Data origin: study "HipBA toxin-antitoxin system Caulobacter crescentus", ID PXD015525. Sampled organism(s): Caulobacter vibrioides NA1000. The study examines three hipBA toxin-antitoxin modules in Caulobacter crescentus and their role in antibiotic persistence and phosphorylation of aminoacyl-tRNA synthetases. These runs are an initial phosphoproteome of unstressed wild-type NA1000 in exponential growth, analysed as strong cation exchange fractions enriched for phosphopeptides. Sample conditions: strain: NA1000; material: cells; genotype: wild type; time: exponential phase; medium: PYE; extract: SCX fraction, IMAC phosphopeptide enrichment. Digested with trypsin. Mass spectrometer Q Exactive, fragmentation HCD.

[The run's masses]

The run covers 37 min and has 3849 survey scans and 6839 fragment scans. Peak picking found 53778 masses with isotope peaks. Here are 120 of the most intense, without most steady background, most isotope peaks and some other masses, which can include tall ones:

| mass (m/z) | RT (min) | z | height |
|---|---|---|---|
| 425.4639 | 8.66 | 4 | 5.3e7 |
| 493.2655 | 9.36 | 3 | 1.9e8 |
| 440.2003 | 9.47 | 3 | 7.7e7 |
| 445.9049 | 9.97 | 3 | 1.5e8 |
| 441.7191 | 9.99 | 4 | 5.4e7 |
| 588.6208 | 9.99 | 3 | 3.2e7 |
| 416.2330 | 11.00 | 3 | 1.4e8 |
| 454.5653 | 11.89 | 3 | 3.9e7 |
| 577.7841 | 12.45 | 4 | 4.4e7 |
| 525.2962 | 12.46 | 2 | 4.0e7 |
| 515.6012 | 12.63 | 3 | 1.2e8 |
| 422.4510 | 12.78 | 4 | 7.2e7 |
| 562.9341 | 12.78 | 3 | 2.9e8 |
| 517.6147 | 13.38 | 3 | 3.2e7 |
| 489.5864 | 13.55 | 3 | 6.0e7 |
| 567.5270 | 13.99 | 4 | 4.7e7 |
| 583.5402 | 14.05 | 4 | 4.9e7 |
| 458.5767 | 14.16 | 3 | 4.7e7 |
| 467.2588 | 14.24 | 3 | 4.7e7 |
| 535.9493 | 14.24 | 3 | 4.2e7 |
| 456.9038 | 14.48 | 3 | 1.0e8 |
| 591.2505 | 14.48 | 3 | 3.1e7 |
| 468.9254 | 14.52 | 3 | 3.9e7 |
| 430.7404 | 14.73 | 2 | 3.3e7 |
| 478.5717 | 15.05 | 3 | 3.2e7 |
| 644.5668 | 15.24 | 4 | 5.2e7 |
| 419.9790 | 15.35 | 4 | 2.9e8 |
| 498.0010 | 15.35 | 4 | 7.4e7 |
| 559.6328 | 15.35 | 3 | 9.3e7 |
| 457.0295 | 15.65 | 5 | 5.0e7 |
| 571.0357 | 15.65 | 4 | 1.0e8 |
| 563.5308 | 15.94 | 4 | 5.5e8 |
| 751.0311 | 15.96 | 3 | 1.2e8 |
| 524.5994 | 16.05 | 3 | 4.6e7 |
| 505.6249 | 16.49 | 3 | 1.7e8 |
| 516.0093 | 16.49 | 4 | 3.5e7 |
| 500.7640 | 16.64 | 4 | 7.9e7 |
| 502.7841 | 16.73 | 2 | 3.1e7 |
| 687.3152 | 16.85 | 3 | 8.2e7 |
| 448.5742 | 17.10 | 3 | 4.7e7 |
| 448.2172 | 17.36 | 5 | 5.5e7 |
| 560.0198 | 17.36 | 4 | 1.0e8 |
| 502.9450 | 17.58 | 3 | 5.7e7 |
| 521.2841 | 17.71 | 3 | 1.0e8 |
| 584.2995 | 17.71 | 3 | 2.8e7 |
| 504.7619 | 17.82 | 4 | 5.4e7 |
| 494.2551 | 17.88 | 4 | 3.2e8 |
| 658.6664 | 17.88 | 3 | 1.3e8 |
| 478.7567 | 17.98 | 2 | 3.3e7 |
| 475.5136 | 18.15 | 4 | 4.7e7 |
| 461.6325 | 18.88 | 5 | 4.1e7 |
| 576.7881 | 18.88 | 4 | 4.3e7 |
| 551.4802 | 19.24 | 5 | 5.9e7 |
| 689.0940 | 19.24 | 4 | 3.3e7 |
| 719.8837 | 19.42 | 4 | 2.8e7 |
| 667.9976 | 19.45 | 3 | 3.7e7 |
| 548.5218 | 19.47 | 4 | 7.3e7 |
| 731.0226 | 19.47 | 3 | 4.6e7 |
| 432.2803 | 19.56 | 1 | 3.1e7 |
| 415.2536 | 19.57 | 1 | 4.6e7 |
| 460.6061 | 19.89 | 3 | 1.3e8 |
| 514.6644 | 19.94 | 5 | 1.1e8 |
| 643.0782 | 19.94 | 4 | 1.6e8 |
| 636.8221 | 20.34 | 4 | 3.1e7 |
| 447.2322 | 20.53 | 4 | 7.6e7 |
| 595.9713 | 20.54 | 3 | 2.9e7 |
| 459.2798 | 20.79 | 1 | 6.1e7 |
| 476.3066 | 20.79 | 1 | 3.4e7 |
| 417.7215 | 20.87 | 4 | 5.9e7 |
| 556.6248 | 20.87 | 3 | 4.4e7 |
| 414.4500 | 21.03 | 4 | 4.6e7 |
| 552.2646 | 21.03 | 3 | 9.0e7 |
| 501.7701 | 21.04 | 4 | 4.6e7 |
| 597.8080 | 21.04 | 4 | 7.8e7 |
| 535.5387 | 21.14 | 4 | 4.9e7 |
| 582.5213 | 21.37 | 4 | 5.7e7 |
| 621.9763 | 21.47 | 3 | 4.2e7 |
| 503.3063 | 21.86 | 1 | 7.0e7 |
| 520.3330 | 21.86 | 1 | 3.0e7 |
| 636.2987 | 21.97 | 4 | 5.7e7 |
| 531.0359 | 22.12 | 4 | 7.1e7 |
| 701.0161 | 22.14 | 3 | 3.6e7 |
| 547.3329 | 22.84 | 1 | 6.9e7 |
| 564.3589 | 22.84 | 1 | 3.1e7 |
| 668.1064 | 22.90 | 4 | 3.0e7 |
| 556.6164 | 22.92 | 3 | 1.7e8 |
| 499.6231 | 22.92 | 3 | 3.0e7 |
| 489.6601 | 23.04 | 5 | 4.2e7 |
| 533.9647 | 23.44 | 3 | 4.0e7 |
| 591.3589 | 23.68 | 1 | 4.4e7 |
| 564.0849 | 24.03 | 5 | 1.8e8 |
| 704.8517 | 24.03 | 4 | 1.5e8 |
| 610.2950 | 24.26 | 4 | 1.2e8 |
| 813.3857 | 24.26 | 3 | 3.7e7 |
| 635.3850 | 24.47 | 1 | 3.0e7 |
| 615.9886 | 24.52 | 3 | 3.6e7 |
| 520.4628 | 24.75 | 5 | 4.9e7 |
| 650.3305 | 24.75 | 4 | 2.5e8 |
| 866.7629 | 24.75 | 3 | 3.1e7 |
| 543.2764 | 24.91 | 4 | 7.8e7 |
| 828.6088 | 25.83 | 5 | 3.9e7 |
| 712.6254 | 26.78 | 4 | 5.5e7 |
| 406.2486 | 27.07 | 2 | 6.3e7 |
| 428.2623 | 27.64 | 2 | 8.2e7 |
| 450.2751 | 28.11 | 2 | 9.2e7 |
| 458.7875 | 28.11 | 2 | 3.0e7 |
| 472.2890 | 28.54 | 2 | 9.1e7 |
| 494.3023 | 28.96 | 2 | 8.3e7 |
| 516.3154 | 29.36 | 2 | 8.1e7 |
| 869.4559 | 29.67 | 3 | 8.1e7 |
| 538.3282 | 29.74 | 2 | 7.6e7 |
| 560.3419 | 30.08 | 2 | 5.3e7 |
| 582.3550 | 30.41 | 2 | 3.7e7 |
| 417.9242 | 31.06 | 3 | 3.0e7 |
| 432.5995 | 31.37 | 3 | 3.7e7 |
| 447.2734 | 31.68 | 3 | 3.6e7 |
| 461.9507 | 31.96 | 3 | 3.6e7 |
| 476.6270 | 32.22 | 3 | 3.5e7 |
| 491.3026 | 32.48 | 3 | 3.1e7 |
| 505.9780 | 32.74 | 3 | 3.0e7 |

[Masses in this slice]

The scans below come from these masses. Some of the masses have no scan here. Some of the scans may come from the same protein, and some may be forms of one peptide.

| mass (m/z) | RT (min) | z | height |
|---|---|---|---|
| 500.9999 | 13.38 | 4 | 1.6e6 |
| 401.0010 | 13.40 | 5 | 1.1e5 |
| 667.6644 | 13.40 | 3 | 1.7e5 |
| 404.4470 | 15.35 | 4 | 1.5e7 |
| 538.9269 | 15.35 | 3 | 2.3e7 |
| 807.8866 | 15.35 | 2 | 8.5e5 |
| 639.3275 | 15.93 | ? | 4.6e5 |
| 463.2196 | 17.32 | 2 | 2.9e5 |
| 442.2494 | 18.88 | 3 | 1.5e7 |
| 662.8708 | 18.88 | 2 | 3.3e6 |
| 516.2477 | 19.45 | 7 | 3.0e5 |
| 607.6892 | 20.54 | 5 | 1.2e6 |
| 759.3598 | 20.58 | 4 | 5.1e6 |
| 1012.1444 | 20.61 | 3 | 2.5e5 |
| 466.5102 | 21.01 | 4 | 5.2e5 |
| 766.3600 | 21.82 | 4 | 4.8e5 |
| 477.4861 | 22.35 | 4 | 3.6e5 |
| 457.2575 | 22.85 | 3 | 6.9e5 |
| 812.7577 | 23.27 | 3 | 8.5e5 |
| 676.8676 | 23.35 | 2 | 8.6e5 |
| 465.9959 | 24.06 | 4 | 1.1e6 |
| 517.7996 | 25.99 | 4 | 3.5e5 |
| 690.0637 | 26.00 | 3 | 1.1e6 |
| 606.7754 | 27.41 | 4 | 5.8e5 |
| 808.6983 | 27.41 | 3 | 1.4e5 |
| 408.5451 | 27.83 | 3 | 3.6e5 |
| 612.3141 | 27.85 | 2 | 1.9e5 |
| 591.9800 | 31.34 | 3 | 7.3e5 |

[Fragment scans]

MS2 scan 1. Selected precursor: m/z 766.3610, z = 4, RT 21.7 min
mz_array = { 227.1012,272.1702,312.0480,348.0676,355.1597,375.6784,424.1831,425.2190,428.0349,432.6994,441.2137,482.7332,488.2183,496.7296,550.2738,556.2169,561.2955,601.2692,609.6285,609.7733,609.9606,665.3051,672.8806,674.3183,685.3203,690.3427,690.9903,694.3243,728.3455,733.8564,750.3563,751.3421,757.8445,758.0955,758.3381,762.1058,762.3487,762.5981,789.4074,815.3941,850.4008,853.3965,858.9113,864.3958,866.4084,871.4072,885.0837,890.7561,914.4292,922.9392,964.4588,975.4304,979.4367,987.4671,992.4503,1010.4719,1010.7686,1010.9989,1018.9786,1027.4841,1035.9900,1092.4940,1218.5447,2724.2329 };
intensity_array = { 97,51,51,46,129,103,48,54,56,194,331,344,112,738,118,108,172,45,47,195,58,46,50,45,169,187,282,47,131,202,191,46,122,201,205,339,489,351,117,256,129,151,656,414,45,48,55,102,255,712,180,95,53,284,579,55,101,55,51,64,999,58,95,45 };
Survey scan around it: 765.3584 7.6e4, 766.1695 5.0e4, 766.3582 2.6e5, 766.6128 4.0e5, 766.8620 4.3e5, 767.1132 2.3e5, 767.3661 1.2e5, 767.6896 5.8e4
Fragment annotation: y5 (561.30), y6 (690.34), y7 (853.40), y12 2+ (733.86), y13 2+ (815.39), y14 2+ (858.91), y15 2+ (922.94), y16 2+ (987.47), y17 2+ (1035.99), y17 3+ (690.99), b4 (550.27), b6 (750.36), b6 2+ (375.68), b7 (864.40), b7 2+ (432.70), b8 (992.45), b8 2+ (496.73), b10 (1218.54), b10 2+ (609.77), y14-NH3 2+ (850.40), y15-NH3 2+ (914.43), y17-NH3 2+ (1027.48), b7-NH3 2+ (424.18), b8-NH3 (975.43), b8-NH3 2+ (488.22), b10-NH3 2+ (601.27), b11-NH3 2+ (665.31), a8 (964.46), parent-NH3 4+ (762.11), internal-PE (227.10), internal-QPE (355.16)
Possible identities: {"(+27.99)-DLHRAENQPEQSYSERQLYESALDR": "highly likely"}
Protein: CarD-family transcriptional regulator (CCNA_00690, A0A0H3C7K7)

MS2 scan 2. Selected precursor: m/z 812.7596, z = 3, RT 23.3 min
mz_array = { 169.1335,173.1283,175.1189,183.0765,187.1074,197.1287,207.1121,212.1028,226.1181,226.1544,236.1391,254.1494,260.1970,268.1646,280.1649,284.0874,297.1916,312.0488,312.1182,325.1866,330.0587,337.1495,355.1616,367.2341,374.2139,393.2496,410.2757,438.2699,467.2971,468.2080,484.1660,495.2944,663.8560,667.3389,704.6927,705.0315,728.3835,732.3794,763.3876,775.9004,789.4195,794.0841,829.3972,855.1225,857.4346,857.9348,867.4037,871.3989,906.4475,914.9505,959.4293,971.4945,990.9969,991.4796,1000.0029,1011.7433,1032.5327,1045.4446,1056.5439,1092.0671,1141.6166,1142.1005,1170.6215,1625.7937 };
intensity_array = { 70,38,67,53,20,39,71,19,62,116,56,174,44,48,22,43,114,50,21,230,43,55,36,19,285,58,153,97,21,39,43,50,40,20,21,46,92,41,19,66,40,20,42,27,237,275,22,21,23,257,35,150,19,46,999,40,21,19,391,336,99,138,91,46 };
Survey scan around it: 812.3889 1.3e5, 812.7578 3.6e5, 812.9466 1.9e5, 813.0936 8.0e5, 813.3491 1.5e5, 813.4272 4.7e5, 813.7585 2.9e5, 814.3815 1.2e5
Fragment annotation: y1 (175.12), y4 (374.21), y11 (1170.62), y12 2+ (663.86), y13 2+ (732.38), y14 2+ (775.90), y15 2+ (857.43), y16 2+ (914.95), y17 2+ (971.49), y18 2+ (1000.00), y19 2+ (1056.54), y20 2+ (1092.07), b3 (254.15), b4 (325.19), b5 (438.27), b6 (495.29), b15 2+ (789.42), y16-NH3 2+ (906.45), y18-H2O 2+ (991.00), y18-NH3 2+ (991.48), b3-H2O (236.14), a3 (226.15), a4 (297.19), a5 (410.28), a6 (467.30), internal-PV-CO (169.13), internal-PV (197.13), internal-PVA (268.16), y15 2+ isotope (857.93)
Possible identities: {"GPVALGIDYSHRPLTEQLDAGAR": "almost certain"}
Protein: Phosphatidylinositol-specific phospholipase C1-like protein (CCNA_03020, A0A0H3CC17)

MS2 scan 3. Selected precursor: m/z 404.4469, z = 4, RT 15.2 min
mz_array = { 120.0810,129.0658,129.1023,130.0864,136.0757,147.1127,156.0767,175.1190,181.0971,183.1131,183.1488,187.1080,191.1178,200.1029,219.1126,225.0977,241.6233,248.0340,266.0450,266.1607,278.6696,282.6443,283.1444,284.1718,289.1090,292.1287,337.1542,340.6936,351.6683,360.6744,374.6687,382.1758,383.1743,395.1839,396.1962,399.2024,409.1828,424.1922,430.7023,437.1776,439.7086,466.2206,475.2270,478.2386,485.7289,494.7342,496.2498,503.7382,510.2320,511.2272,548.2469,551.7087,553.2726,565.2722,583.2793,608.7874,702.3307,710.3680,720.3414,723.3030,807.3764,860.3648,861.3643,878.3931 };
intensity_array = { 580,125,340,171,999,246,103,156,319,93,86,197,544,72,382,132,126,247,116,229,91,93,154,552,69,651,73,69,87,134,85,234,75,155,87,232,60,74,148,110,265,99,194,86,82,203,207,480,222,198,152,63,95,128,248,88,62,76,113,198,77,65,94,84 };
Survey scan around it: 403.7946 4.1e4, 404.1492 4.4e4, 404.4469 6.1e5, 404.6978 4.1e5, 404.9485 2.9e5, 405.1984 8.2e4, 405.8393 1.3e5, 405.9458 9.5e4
Fragment annotation: y1 (147.11), y2 (284.17), y3 (399.20), y3 2+ (200.10), y4 (496.25), y5 (583.28), y6 (720.34), y6 2+ (360.67), y7 (807.38), y8 2+ (439.71), y9 2+ (475.23), y10 2+ (503.74), y11 2+ (553.27), y13 3+ (466.22), b2 (219.11), b3 (382.18), b4 (510.23), b12 2+ (608.79), y1-H2O (129.10), y1-NH3 (130.09), y2-H2O (266.16), y4-H2O (478.24), y5-H2O (565.27), y6-H2O (702.33), y6-H2O 2+ (351.67), y7-H2O 2+ (395.18), y8-H2O 2+ (430.70), y10-H2O 2+ (494.73), a2 (191.12), internal-GA (129.07), internal-SH (225.10), internal-YQ (292.13), internal-SHSP (409.18), internal-HSPD (437.18), imm. F (120.08), imm. Y (136.08)
Possible identities: {"AFYQVGAASHSPDHK": "almost certain"}
Protein: Protease II PtrB (ptrB, A0A0H3C724)

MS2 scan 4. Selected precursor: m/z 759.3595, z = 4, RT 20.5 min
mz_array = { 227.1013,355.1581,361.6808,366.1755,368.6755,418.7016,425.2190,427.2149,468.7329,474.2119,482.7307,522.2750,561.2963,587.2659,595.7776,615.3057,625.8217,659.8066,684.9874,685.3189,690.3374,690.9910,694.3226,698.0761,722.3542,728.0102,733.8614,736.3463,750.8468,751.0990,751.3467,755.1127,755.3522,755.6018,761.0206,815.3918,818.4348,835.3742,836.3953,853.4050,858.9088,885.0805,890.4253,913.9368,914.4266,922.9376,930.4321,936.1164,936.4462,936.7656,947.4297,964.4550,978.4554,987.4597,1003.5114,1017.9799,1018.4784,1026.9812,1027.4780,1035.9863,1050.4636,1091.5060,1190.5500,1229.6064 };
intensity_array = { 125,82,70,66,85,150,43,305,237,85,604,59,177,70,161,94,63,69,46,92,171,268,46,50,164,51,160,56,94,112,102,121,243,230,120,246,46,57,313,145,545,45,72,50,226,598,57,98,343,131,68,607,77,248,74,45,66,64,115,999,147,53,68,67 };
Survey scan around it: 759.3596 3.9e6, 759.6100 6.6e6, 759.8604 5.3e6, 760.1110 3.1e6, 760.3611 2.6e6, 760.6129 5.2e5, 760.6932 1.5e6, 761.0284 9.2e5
Compared with scan 1, this peptide measures about 28.01 Da lighter. The peaks in common include that scan's y7, y12 2+, y13 2+, y14 2+, y15 2+, y16 2+, y17 2+ and y17 3+. Shifted by that mass, divided by the ion's charge: that scan's b4 to 522.28, b6 to 722.35, b6 2+ to 361.68, b7 to 836.40, b7 2+ to 418.70.
Fragment annotation: y5 (561.30), y6 (690.34), y7 (853.41), y10 2+ (625.82), y12 2+ (733.86), y13 2+ (815.39), y14 2+ (858.91), y15 2+ (922.94), y16 2+ (987.46), y17 2+ (1035.99), y17 3+ (690.99), y22 3+ (890.43), b3 (366.18), b4 (522.28), b6 (722.35), b6 2+ (361.68), b7 (836.40), b7 2+ (418.70), b8 (964.46), b8 2+ (482.73), b10 (1190.55), b10 2+ (595.78), b11 2+ (659.81), b18 2+ (1091.51), b18 3+ (728.01), y15-H2O 2+ (913.94), y15-NH3 2+ (914.43), y16-H2O 2+ (978.46), y17-H2O 2+ (1026.98), y17-NH3 2+ (1027.48), b8-NH3 (947.43), b10-NH3 2+ (587.27), b12-H2O 2+ (694.32), internal-PE (227.10), internal-QPE (355.16)
Possible identities: {"DLHRAENQPEQSYSERQLYESALDR": "almost certain"}
Protein: CarD-family transcriptional regulator (CCNA_00690, A0A0H3C7K7)

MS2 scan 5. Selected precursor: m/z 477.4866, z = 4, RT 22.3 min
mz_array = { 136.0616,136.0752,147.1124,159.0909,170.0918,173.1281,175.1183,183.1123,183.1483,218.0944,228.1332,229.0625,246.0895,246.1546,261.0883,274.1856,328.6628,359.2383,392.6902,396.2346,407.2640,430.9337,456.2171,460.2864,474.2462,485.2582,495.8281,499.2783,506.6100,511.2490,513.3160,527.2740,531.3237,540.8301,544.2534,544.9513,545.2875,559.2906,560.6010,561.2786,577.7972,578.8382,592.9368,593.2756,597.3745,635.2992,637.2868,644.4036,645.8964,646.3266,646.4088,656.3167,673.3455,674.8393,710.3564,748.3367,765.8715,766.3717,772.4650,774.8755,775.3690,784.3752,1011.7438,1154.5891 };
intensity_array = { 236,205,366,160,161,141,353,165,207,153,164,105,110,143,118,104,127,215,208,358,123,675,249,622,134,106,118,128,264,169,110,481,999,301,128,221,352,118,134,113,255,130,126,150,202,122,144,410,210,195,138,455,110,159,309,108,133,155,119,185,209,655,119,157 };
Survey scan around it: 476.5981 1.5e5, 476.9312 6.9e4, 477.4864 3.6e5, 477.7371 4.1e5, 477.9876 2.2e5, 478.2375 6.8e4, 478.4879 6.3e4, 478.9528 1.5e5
Fragment annotation: y1 (147.11), y3 (407.26), y8 2+ (485.26), y11 (1154.59), y11 2+ (577.80), y12 2+ (646.33), y13 2+ (674.84), y14 2+ (710.36), y15 2+ (774.88), y16 3+ (560.60), b2 (228.13), y15-H2O 2+ (765.87), y15-NH3 2+ (766.37)
Possible identities: {"INMEAGHGGASGRFDFLK": "almost certain"}
Protein: Protease II PtrB (ptrB, A0A0H3C724)
Probable second peptide in the scan: RPAAMEQLATLAR, charge 3, m/z 476.60; its peaks: y1 (175.12), y2 (246.15), y3 (359.24), b4 (396.23), y4 (460.29), b5 (527.27), y5 (531.32), y6 (644.40), b6 (656.32), y7 (772.47), b7 (784.38)

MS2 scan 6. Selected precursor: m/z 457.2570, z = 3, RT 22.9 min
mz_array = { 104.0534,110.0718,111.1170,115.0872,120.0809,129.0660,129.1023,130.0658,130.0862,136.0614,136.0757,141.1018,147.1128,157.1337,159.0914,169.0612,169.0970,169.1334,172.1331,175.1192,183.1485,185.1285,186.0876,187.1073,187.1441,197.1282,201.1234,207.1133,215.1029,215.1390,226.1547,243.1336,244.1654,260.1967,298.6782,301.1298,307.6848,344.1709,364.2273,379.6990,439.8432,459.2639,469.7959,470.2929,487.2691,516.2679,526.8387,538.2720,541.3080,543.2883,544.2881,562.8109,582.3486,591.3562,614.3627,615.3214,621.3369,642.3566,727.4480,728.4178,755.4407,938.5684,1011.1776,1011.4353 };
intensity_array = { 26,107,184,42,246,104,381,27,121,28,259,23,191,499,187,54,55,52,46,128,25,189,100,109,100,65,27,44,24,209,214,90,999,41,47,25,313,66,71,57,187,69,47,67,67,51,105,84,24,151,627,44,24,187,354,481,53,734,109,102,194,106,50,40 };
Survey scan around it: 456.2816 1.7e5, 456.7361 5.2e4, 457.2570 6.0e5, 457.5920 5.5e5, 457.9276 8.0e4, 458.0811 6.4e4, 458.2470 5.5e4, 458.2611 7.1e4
Fragment annotation: y1 (147.11), y2 (244.17), y4 (487.27), y5 (544.29), y6 (615.32), b2 (215.14), b5 (543.29), b6 (642.36), b7 (755.44), y1-H2O (129.10), y1-NH3 (130.09), y2-H2O (226.15), y3-NH3 2+ (207.11), b2-H2O (197.13), a2 (187.14), a6 (614.36), a7 (727.45), internal-AG (129.07), internal-LA-CO (157.13), internal-LA (185.13), internal-AGG (186.09), internal-GGW (301.13), imm. W (159.09)
Possible identities: {"TLRDGVLAGGWPK": "almost certain"}
Protein: Phosphatidylinositol-specific phospholipase C1-like protein (CCNA_03020, A0A0H3CC17)

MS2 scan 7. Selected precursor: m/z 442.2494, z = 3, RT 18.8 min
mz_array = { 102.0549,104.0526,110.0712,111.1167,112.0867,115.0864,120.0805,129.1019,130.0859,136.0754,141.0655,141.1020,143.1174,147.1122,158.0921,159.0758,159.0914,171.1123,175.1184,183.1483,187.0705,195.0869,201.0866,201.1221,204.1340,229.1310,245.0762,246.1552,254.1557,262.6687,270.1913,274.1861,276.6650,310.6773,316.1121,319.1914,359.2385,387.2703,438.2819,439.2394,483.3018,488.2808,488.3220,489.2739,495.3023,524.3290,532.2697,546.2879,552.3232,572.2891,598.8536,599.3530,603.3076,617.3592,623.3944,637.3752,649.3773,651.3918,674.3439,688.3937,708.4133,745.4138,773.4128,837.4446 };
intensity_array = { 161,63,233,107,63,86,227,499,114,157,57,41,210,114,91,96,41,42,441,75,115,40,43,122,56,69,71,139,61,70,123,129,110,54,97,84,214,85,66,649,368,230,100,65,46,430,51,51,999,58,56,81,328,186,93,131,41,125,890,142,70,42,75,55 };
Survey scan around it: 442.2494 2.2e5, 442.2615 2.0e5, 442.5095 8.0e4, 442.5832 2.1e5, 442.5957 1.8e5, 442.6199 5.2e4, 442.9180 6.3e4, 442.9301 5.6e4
Fragment annotation: y1 (175.12), y2 (246.16), y3 (359.24), y4 (488.28), y5 (603.31), y6 (674.34), y7 (773.41), b4 (439.24), b5 (552.32), b5 2+ (276.67), b6 (651.39), y1-NH3 (158.09), y2-NH3 (229.13), a5 (524.33), a6 (623.39), internal-VA-CO (143.12), internal-AD-CO (159.08), internal-VA (171.11), internal-AD (187.07), internal-DE (245.08), internal-ADE (316.11), imm. E (102.05), imm. R-NH3 (112.09)
Possible identities: {"RPANLVADEIAR": "almost certain"}
Protein: Glutamate dehydrogenase/leucine dehydrogenase (CCNA_02164, A0A0H3CBC2)
Probable second peptide in the scan: VRLNPGAETLVR, charge 3, m/z 442.26; its peaks: y2 (274.19), y3 (387.27), b4 (483.30), y5 (617.36), b6 (637.38), y6 (688.39), b7 (708.41), y7 (745.41)

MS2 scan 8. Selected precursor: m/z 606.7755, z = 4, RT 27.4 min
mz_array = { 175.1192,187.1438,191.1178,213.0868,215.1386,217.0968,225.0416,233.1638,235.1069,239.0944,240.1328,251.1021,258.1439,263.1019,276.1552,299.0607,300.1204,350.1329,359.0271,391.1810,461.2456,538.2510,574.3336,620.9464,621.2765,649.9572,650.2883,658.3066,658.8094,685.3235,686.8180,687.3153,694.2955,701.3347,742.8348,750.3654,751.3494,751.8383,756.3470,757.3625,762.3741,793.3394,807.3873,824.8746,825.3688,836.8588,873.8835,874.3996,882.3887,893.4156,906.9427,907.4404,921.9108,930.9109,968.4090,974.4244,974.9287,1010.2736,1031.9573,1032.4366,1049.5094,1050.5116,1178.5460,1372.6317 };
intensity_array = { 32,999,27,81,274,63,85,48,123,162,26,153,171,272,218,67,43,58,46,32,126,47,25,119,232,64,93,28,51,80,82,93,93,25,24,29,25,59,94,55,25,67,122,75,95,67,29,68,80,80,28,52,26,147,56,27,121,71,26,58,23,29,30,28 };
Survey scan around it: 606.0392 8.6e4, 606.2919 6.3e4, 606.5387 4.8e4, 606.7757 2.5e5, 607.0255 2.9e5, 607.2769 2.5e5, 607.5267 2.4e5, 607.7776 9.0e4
Fragment annotation: y2 (276.16), y3 (391.18), y4 (538.25), y5 (685.32), y6 (756.35), y7 (893.42), y9 (1049.51), y10 (1178.55), y11 2+ (658.31), y12 (1372.63), y12 2+ (686.82), y13 2+ (751.35), y14 2+ (824.87), y15 2+ (882.39), y16 2+ (930.91), y16 3+ (620.95), y17 2+ (974.42), y17 3+ (649.96), y18 2+ (1031.96), b2 (215.14), y2-H2O (258.14), y13-NH3 2+ (742.83), y15-NH3 2+ (873.88), y16-H2O 2+ (921.91), a2 (187.14), internal-PD (213.09), internal-FD-CO (235.11), internal-FD (263.10), internal-DSP (300.12), internal-FDS (350.13), y16 3+ isotope (621.28), y17 3+ isotope (650.29), y12 2+ isotope (687.32), y14 2+ isotope (825.37), y9 isotope (1050.51)
Possible identities: {"TLFDSPDFEGHEGVHAFFDEK": "almost certain"}
Protein: Glutamate dehydrogenase/leucine dehydrogenase (CCNA_02164, A0A0H3CBC2)

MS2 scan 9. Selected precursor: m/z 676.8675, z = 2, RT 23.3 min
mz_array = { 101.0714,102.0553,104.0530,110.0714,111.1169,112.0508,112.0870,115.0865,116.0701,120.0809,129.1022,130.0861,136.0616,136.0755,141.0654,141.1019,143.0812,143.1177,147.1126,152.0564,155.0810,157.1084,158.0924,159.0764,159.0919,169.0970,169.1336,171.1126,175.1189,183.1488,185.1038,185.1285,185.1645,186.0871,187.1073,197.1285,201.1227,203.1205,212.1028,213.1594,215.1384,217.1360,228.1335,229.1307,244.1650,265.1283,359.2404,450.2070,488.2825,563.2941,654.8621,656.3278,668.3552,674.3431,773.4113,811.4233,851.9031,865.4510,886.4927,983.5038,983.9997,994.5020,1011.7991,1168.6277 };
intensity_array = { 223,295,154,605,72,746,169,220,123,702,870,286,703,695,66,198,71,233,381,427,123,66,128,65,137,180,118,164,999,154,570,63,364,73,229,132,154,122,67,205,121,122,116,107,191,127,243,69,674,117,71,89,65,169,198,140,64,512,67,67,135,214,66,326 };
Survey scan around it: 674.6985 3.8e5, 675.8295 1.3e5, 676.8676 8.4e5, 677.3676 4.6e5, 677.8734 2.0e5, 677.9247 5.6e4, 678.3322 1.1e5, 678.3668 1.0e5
Compared with scan 7, the neutral mass is about 27.99 Da heavier. Recurring here: scan 7's y1, y3, y4, y6 and y7.
Fragment annotation: y1 (175.12), y3 (359.24), y4 (488.28), y6 (674.34), y7 (773.41), y8 (886.49), y11 (1168.63), b1 (185.10), b8 (865.45), b9 (994.50), y1-NH3 (158.09), y2-NH3 (229.13), y6-H2O (656.33), y9-NH3 (983.50), b2-NH3 (265.13), b4-NH3 (450.21), b5-NH3 (563.29), a1 (157.11), parent-NH3 2+ (668.36), imm. E (102.06), imm. R-NH3 (112.09)
Possible identities: {"(+27.99)-RPANLVADEIAR": "highly likely"}
Protein: Glutamate dehydrogenase/leucine dehydrogenase (CCNA_02164, A0A0H3CBC2)

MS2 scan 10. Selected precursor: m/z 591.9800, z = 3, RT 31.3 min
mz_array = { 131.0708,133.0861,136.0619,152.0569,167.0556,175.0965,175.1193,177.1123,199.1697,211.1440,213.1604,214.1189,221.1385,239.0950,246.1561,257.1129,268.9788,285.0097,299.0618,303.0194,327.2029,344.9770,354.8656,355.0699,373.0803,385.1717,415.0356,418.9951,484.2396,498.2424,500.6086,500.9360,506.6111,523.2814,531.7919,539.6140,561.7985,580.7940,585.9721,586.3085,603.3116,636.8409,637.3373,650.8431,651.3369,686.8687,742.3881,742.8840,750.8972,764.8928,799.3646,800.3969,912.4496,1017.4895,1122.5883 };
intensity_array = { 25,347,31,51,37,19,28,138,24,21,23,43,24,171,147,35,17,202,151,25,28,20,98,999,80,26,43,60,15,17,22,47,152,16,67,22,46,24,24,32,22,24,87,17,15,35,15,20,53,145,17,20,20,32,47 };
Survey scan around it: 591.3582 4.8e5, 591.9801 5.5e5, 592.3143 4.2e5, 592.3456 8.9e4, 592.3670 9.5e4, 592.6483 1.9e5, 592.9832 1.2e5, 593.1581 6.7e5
Fragment annotation: y1 (175.12), y2 (246.16), y5 (603.31), y8 2+ (531.79), y12 3+ (506.61), b2 (257.11), b3 (385.17), b4 (484.24), b9 2+ (586.31), b10 2+ (650.84), b12 2+ (764.89), y6-NH3 (742.39), y8-NH3 2+ (523.28), y9-NH3 2+ (580.79), y10-H2O 2+ (636.84), y10-NH3 2+ (637.34), y11-NH3 2+ (686.87), y12-NH3 2+ (750.90), parent-H2O 3+ (585.97)
Possible identities: {"(+27.99)-LDQVLDRFREVEAR": "highly likely"}
Protein: Peptide chain release factor 1 (prfA, Q9A9V5)

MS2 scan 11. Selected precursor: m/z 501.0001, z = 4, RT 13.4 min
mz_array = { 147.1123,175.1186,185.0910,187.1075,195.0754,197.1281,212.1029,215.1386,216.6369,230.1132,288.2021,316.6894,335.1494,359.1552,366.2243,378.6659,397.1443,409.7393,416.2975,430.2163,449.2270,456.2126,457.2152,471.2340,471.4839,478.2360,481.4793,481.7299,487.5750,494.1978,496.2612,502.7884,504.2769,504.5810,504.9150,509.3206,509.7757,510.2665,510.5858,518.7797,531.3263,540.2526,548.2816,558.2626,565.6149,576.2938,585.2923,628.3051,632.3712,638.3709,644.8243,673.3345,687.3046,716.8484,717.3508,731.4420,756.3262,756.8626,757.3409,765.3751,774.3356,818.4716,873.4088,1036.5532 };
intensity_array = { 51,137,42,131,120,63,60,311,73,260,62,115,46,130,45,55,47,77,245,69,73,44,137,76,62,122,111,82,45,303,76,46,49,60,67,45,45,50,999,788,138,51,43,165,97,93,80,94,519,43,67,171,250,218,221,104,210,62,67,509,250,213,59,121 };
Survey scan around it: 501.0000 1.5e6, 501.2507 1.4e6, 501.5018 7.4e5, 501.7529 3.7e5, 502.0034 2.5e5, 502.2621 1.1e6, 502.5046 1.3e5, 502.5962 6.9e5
Fragment annotation: y1 (175.12), y3 2+ (216.64), y8 (1036.55), y8 2+ (518.78), y9 2+ (576.29), y10 2+ (644.82), y10 3+ (430.22), y11 2+ (673.33), y11 3+ (449.23), y12 2+ (716.85), y12 3+ (478.24), y13 2+ (765.38), y13 3+ (510.59), y14 3+ (548.28), b2 (230.11), b3 (359.16), y8-H2O 2+ (509.78), y8-NH3 2+ (510.27), y13-NH3 2+ (756.86), b2-H2O (212.10), internal-PS (185.09), internal-SGHD (397.14), internal-PSGHD (494.20), y12 2+ isotope (717.35)
Possible identities: {"TQEIPSGHDPSKYETRR": "almost certain"}
Protein: Protease II PtrB (ptrB, A0A0H3C724)

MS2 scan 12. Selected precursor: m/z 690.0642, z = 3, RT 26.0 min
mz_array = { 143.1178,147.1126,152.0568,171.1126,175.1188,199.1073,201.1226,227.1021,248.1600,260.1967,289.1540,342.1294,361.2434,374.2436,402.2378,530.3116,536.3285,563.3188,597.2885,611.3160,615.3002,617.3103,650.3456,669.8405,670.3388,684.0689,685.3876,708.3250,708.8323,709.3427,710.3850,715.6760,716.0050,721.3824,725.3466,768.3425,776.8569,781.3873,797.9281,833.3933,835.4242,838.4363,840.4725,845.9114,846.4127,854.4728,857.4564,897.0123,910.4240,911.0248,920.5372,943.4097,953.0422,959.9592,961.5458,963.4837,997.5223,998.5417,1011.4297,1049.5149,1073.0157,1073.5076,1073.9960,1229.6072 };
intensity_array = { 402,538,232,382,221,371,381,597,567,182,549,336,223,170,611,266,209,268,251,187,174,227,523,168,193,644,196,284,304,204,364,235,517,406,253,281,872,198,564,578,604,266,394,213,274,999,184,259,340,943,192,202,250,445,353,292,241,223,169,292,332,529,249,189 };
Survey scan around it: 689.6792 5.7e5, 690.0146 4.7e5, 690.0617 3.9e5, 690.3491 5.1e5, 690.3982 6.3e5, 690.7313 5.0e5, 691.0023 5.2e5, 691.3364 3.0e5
Fragment annotation: y1 (147.11), y2 (248.16), y3 (361.24), y10 2+ (536.33), y17 2+ (920.54), b9 (997.52), b15 2+ (797.93), b16 2+ (854.47), b18 2+ (961.55), a2 (201.12)
Possible identities: {"EVAAIERIDREAAIGILTK": "highly likely"}
Protein: CarD-family transcriptional regulator (CCNA_00690, A0A0H3C7K7)

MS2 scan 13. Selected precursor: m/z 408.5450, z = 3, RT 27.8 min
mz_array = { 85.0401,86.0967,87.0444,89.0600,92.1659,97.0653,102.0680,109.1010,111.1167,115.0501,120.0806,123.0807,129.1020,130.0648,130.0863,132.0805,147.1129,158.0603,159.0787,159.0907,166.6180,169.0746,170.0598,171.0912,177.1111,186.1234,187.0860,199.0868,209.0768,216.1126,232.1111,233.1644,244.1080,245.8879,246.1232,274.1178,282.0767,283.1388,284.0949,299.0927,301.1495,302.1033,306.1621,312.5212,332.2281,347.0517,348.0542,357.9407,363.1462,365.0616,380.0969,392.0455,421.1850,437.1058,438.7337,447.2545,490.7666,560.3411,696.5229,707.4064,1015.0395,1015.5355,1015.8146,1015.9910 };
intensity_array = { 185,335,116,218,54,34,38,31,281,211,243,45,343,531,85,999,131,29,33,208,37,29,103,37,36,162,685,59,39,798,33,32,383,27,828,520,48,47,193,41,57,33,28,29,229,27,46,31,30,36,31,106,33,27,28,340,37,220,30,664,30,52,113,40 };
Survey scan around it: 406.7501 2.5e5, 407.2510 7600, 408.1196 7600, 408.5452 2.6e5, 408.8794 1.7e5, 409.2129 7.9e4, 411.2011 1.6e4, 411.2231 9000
Fragment annotation: y1 (147.11), y3 (332.23), y3 2+ (166.62), y4 (447.25), y5 (560.34), y6 (707.41), y8 2+ (490.77), b2 (244.11), y1-H2O (129.10), y1-NH3 (130.09), y7-NH3 2+ (438.73), a2 (216.11), internal-DGK (301.15), internal-SWF (421.19), imm. L/I (86.10), imm. F (120.08), imm. W (159.09)
Possible identities: {"GWSWFLDGKK": "almost certain"}
Protein: Protease II PtrB (ptrB, A0A0H3C724)

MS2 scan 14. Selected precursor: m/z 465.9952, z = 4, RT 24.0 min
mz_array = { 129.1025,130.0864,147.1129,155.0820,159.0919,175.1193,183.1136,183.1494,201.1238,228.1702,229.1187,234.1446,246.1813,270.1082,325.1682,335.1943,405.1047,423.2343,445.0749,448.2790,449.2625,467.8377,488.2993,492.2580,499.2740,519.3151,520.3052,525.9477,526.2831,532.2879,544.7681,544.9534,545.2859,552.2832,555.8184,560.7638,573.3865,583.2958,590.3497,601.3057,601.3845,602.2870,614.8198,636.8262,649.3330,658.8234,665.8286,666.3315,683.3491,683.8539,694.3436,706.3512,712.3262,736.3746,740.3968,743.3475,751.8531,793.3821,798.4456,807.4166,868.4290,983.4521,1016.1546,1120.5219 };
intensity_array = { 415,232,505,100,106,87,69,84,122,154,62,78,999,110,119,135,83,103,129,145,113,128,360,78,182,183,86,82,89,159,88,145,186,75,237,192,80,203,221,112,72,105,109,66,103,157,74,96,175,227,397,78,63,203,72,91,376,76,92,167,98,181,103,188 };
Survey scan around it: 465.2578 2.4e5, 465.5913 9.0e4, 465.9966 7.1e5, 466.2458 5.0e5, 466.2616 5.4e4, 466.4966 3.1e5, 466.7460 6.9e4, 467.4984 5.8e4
Fragment annotation: y1 (147.11), y2 (246.18), y10 2+ (614.82), y11 2+ (683.35), y13 3+ (525.95), y14 3+ (544.95), y15 3+ (583.30), b2 (229.12), b11 2+ (658.82), y1-H2O (129.10), y1-NH3 (130.09), y2-H2O (228.17), b9-H2O 2+ (492.26), a2 (201.12), internal-DGP (270.11), internal-PEWLAD (712.33), imm. W (159.09), y13 3+ isotope (526.28), y14 3+ isotope (545.29), y11 2+ isotope (683.85)
Possible identities: {"IDGPLHDRPEWLADVK": "almost certain"}
Protein: Host cell attachment protein (CCNA_02604, A0A0H3CAZ2)
Probable second peptide in the scan: RIAFISGPETFR, charge 3, m/z 465.26; its peaks: y1 (175.12), y3 (423.23), b4 (488.30), b5 (601.38), y5 (649.33), y6 (706.35), y7 (793.38)

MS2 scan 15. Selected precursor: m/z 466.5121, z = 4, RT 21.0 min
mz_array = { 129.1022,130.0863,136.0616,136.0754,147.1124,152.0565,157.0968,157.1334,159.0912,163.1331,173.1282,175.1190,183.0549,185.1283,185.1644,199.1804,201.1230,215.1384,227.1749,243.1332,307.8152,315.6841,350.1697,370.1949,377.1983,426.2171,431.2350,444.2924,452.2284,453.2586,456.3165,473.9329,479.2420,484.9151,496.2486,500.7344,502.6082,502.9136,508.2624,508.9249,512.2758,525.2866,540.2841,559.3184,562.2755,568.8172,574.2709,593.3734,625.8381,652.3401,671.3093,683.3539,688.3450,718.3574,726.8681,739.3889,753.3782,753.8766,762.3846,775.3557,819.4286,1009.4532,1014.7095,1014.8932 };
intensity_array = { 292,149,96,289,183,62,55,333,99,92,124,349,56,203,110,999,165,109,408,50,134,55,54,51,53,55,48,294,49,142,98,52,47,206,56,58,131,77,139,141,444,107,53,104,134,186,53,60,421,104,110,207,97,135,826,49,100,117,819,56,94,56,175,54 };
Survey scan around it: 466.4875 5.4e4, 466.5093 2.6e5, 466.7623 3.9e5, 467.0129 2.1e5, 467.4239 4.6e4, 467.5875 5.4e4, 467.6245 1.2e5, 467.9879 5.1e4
Fragment annotation: y1 (175.12), y4 (444.29), y5 (559.32), y9 2+ (512.28), y10 2+ (568.82), y11 2+ (625.84), y12 2+ (683.35), y13 2+ (726.87), y13 3+ (484.92), y14 2+ (762.38), b2 (227.17), y13-NH3 2+ (718.36), y14-H2O 2+ (753.38), y14-NH3 2+ (753.88), a2 (199.18), internal-VG-CO (129.10), internal-VG (157.10), internal-LA-CO (157.13), internal-LA (185.13)
Possible identities: {"LLLASDNLGNRHDLVGR": "almost certain"}
Protein: BetA-family choline dehydrogenase (CCNA_01710, A0A0H3C784)

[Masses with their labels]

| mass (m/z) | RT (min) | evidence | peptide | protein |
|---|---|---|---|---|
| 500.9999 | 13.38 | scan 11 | TQEIPSGHDPSKYETRR | ptrB |
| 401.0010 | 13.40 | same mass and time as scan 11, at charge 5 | TQEIPSGHDPSKYETRR | ptrB |
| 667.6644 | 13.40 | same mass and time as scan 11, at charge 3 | TQEIPSGHDPSKYETRR | ptrB |
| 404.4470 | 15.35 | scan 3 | AFYQVGAASHSPDHK | ptrB |
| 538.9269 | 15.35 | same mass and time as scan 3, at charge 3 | AFYQVGAASHSPDHK | ptrB |
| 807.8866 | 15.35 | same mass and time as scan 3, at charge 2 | AFYQVGAASHSPDHK | ptrB |
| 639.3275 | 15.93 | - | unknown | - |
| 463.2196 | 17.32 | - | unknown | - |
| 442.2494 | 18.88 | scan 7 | RPANLVADEIAR | Glutamate dehydrogenase/leucine dehydrogenase (A0A0H3CBC2) |
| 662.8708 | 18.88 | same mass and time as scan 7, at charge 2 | RPANLVADEIAR | Glutamate dehydrogenase/leucine dehydrogenase (A0A0H3CBC2) |
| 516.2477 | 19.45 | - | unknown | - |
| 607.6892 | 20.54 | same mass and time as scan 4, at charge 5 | DLHRAENQPEQSYSERQLYESALDR | CarD-family transcriptional regulator (A0A0H3C7K7) |
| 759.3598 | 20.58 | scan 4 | DLHRAENQPEQSYSERQLYESALDR | CarD-family transcriptional regulator (A0A0H3C7K7) |
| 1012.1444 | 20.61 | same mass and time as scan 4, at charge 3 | DLHRAENQPEQSYSERQLYESALDR | CarD-family transcriptional regulator (A0A0H3C7K7) |
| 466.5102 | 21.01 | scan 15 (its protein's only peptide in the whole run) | LLLASDNLGNRHDLVGR | BetA-family choline dehydrogenase (A0A0H3C784) (rests on one peptide) |
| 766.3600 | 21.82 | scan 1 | (+27.99)-DLHRAENQPEQSYSERQLYESALDR | CarD-family transcriptional regulator (A0A0H3C7K7) |
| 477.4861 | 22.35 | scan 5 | INMEAGHGGASGRFDFLK | ptrB |
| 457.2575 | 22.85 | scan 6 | TLRDGVLAGGWPK | Phosphatidylinositol-specific phospholipase C1-like protein (A0A0H3CC17) |
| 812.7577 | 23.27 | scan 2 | GPVALGIDYSHRPLTEQLDAGAR | Phosphatidylinositol-specific phospholipase C1-like protein (A0A0H3CC17) |
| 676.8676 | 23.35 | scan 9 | (+27.99)-RPANLVADEIAR | Glutamate dehydrogenase/leucine dehydrogenase (A0A0H3CBC2) |
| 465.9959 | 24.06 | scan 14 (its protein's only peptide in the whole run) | IDGPLHDRPEWLADVK | Host cell attachment protein (A0A0H3CAZ2) (rests on one peptide) |
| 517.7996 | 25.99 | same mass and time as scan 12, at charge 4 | EVAAIERIDREAAIGILTK | CarD-family transcriptional regulator (A0A0H3C7K7) |
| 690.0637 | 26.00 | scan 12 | EVAAIERIDREAAIGILTK | CarD-family transcriptional regulator (A0A0H3C7K7) |
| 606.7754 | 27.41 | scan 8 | TLFDSPDFEGHEGVHAFFDEK | Glutamate dehydrogenase/leucine dehydrogenase (A0A0H3CBC2) |
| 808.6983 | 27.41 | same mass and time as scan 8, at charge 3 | TLFDSPDFEGHEGVHAFFDEK | Glutamate dehydrogenase/leucine dehydrogenase (A0A0H3CBC2) |
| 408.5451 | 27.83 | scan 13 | GWSWFLDGKK | ptrB |
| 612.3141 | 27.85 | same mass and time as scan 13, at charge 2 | GWSWFLDGKK | ptrB |
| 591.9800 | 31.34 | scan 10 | (+27.99)-LDQVLDRFREVEAR | prfA |

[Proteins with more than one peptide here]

- Scans 1, 4 and 12: 2 peptides of CarD-family transcriptional regulator (CCNA_00690, A0A0H3C7K7). These scans cover residues 115-139 and 143-161 of its 167 residues.
- Scans 2 and 6: 2 peptides of Phosphatidylinositol-specific phospholipase C1-like protein (CCNA_03020, A0A0H3CC17). These scans cover residues 64-86 and 219-231 of its 375 residues.
- Scans 3, 5, 11 and 13: 4 peptides of Protease II PtrB (ptrB, A0A0H3C724). These scans cover residues 169-183, 448-464, 535-544 and 693-710 of its 730 residues.
- Scans 7, 8 and 9: 2 peptides of Glutamate dehydrogenase/leucine dehydrogenase (CCNA_02164, A0A0H3CBC2). These scans cover residues 2-22 and 334-345 of its 353 residues.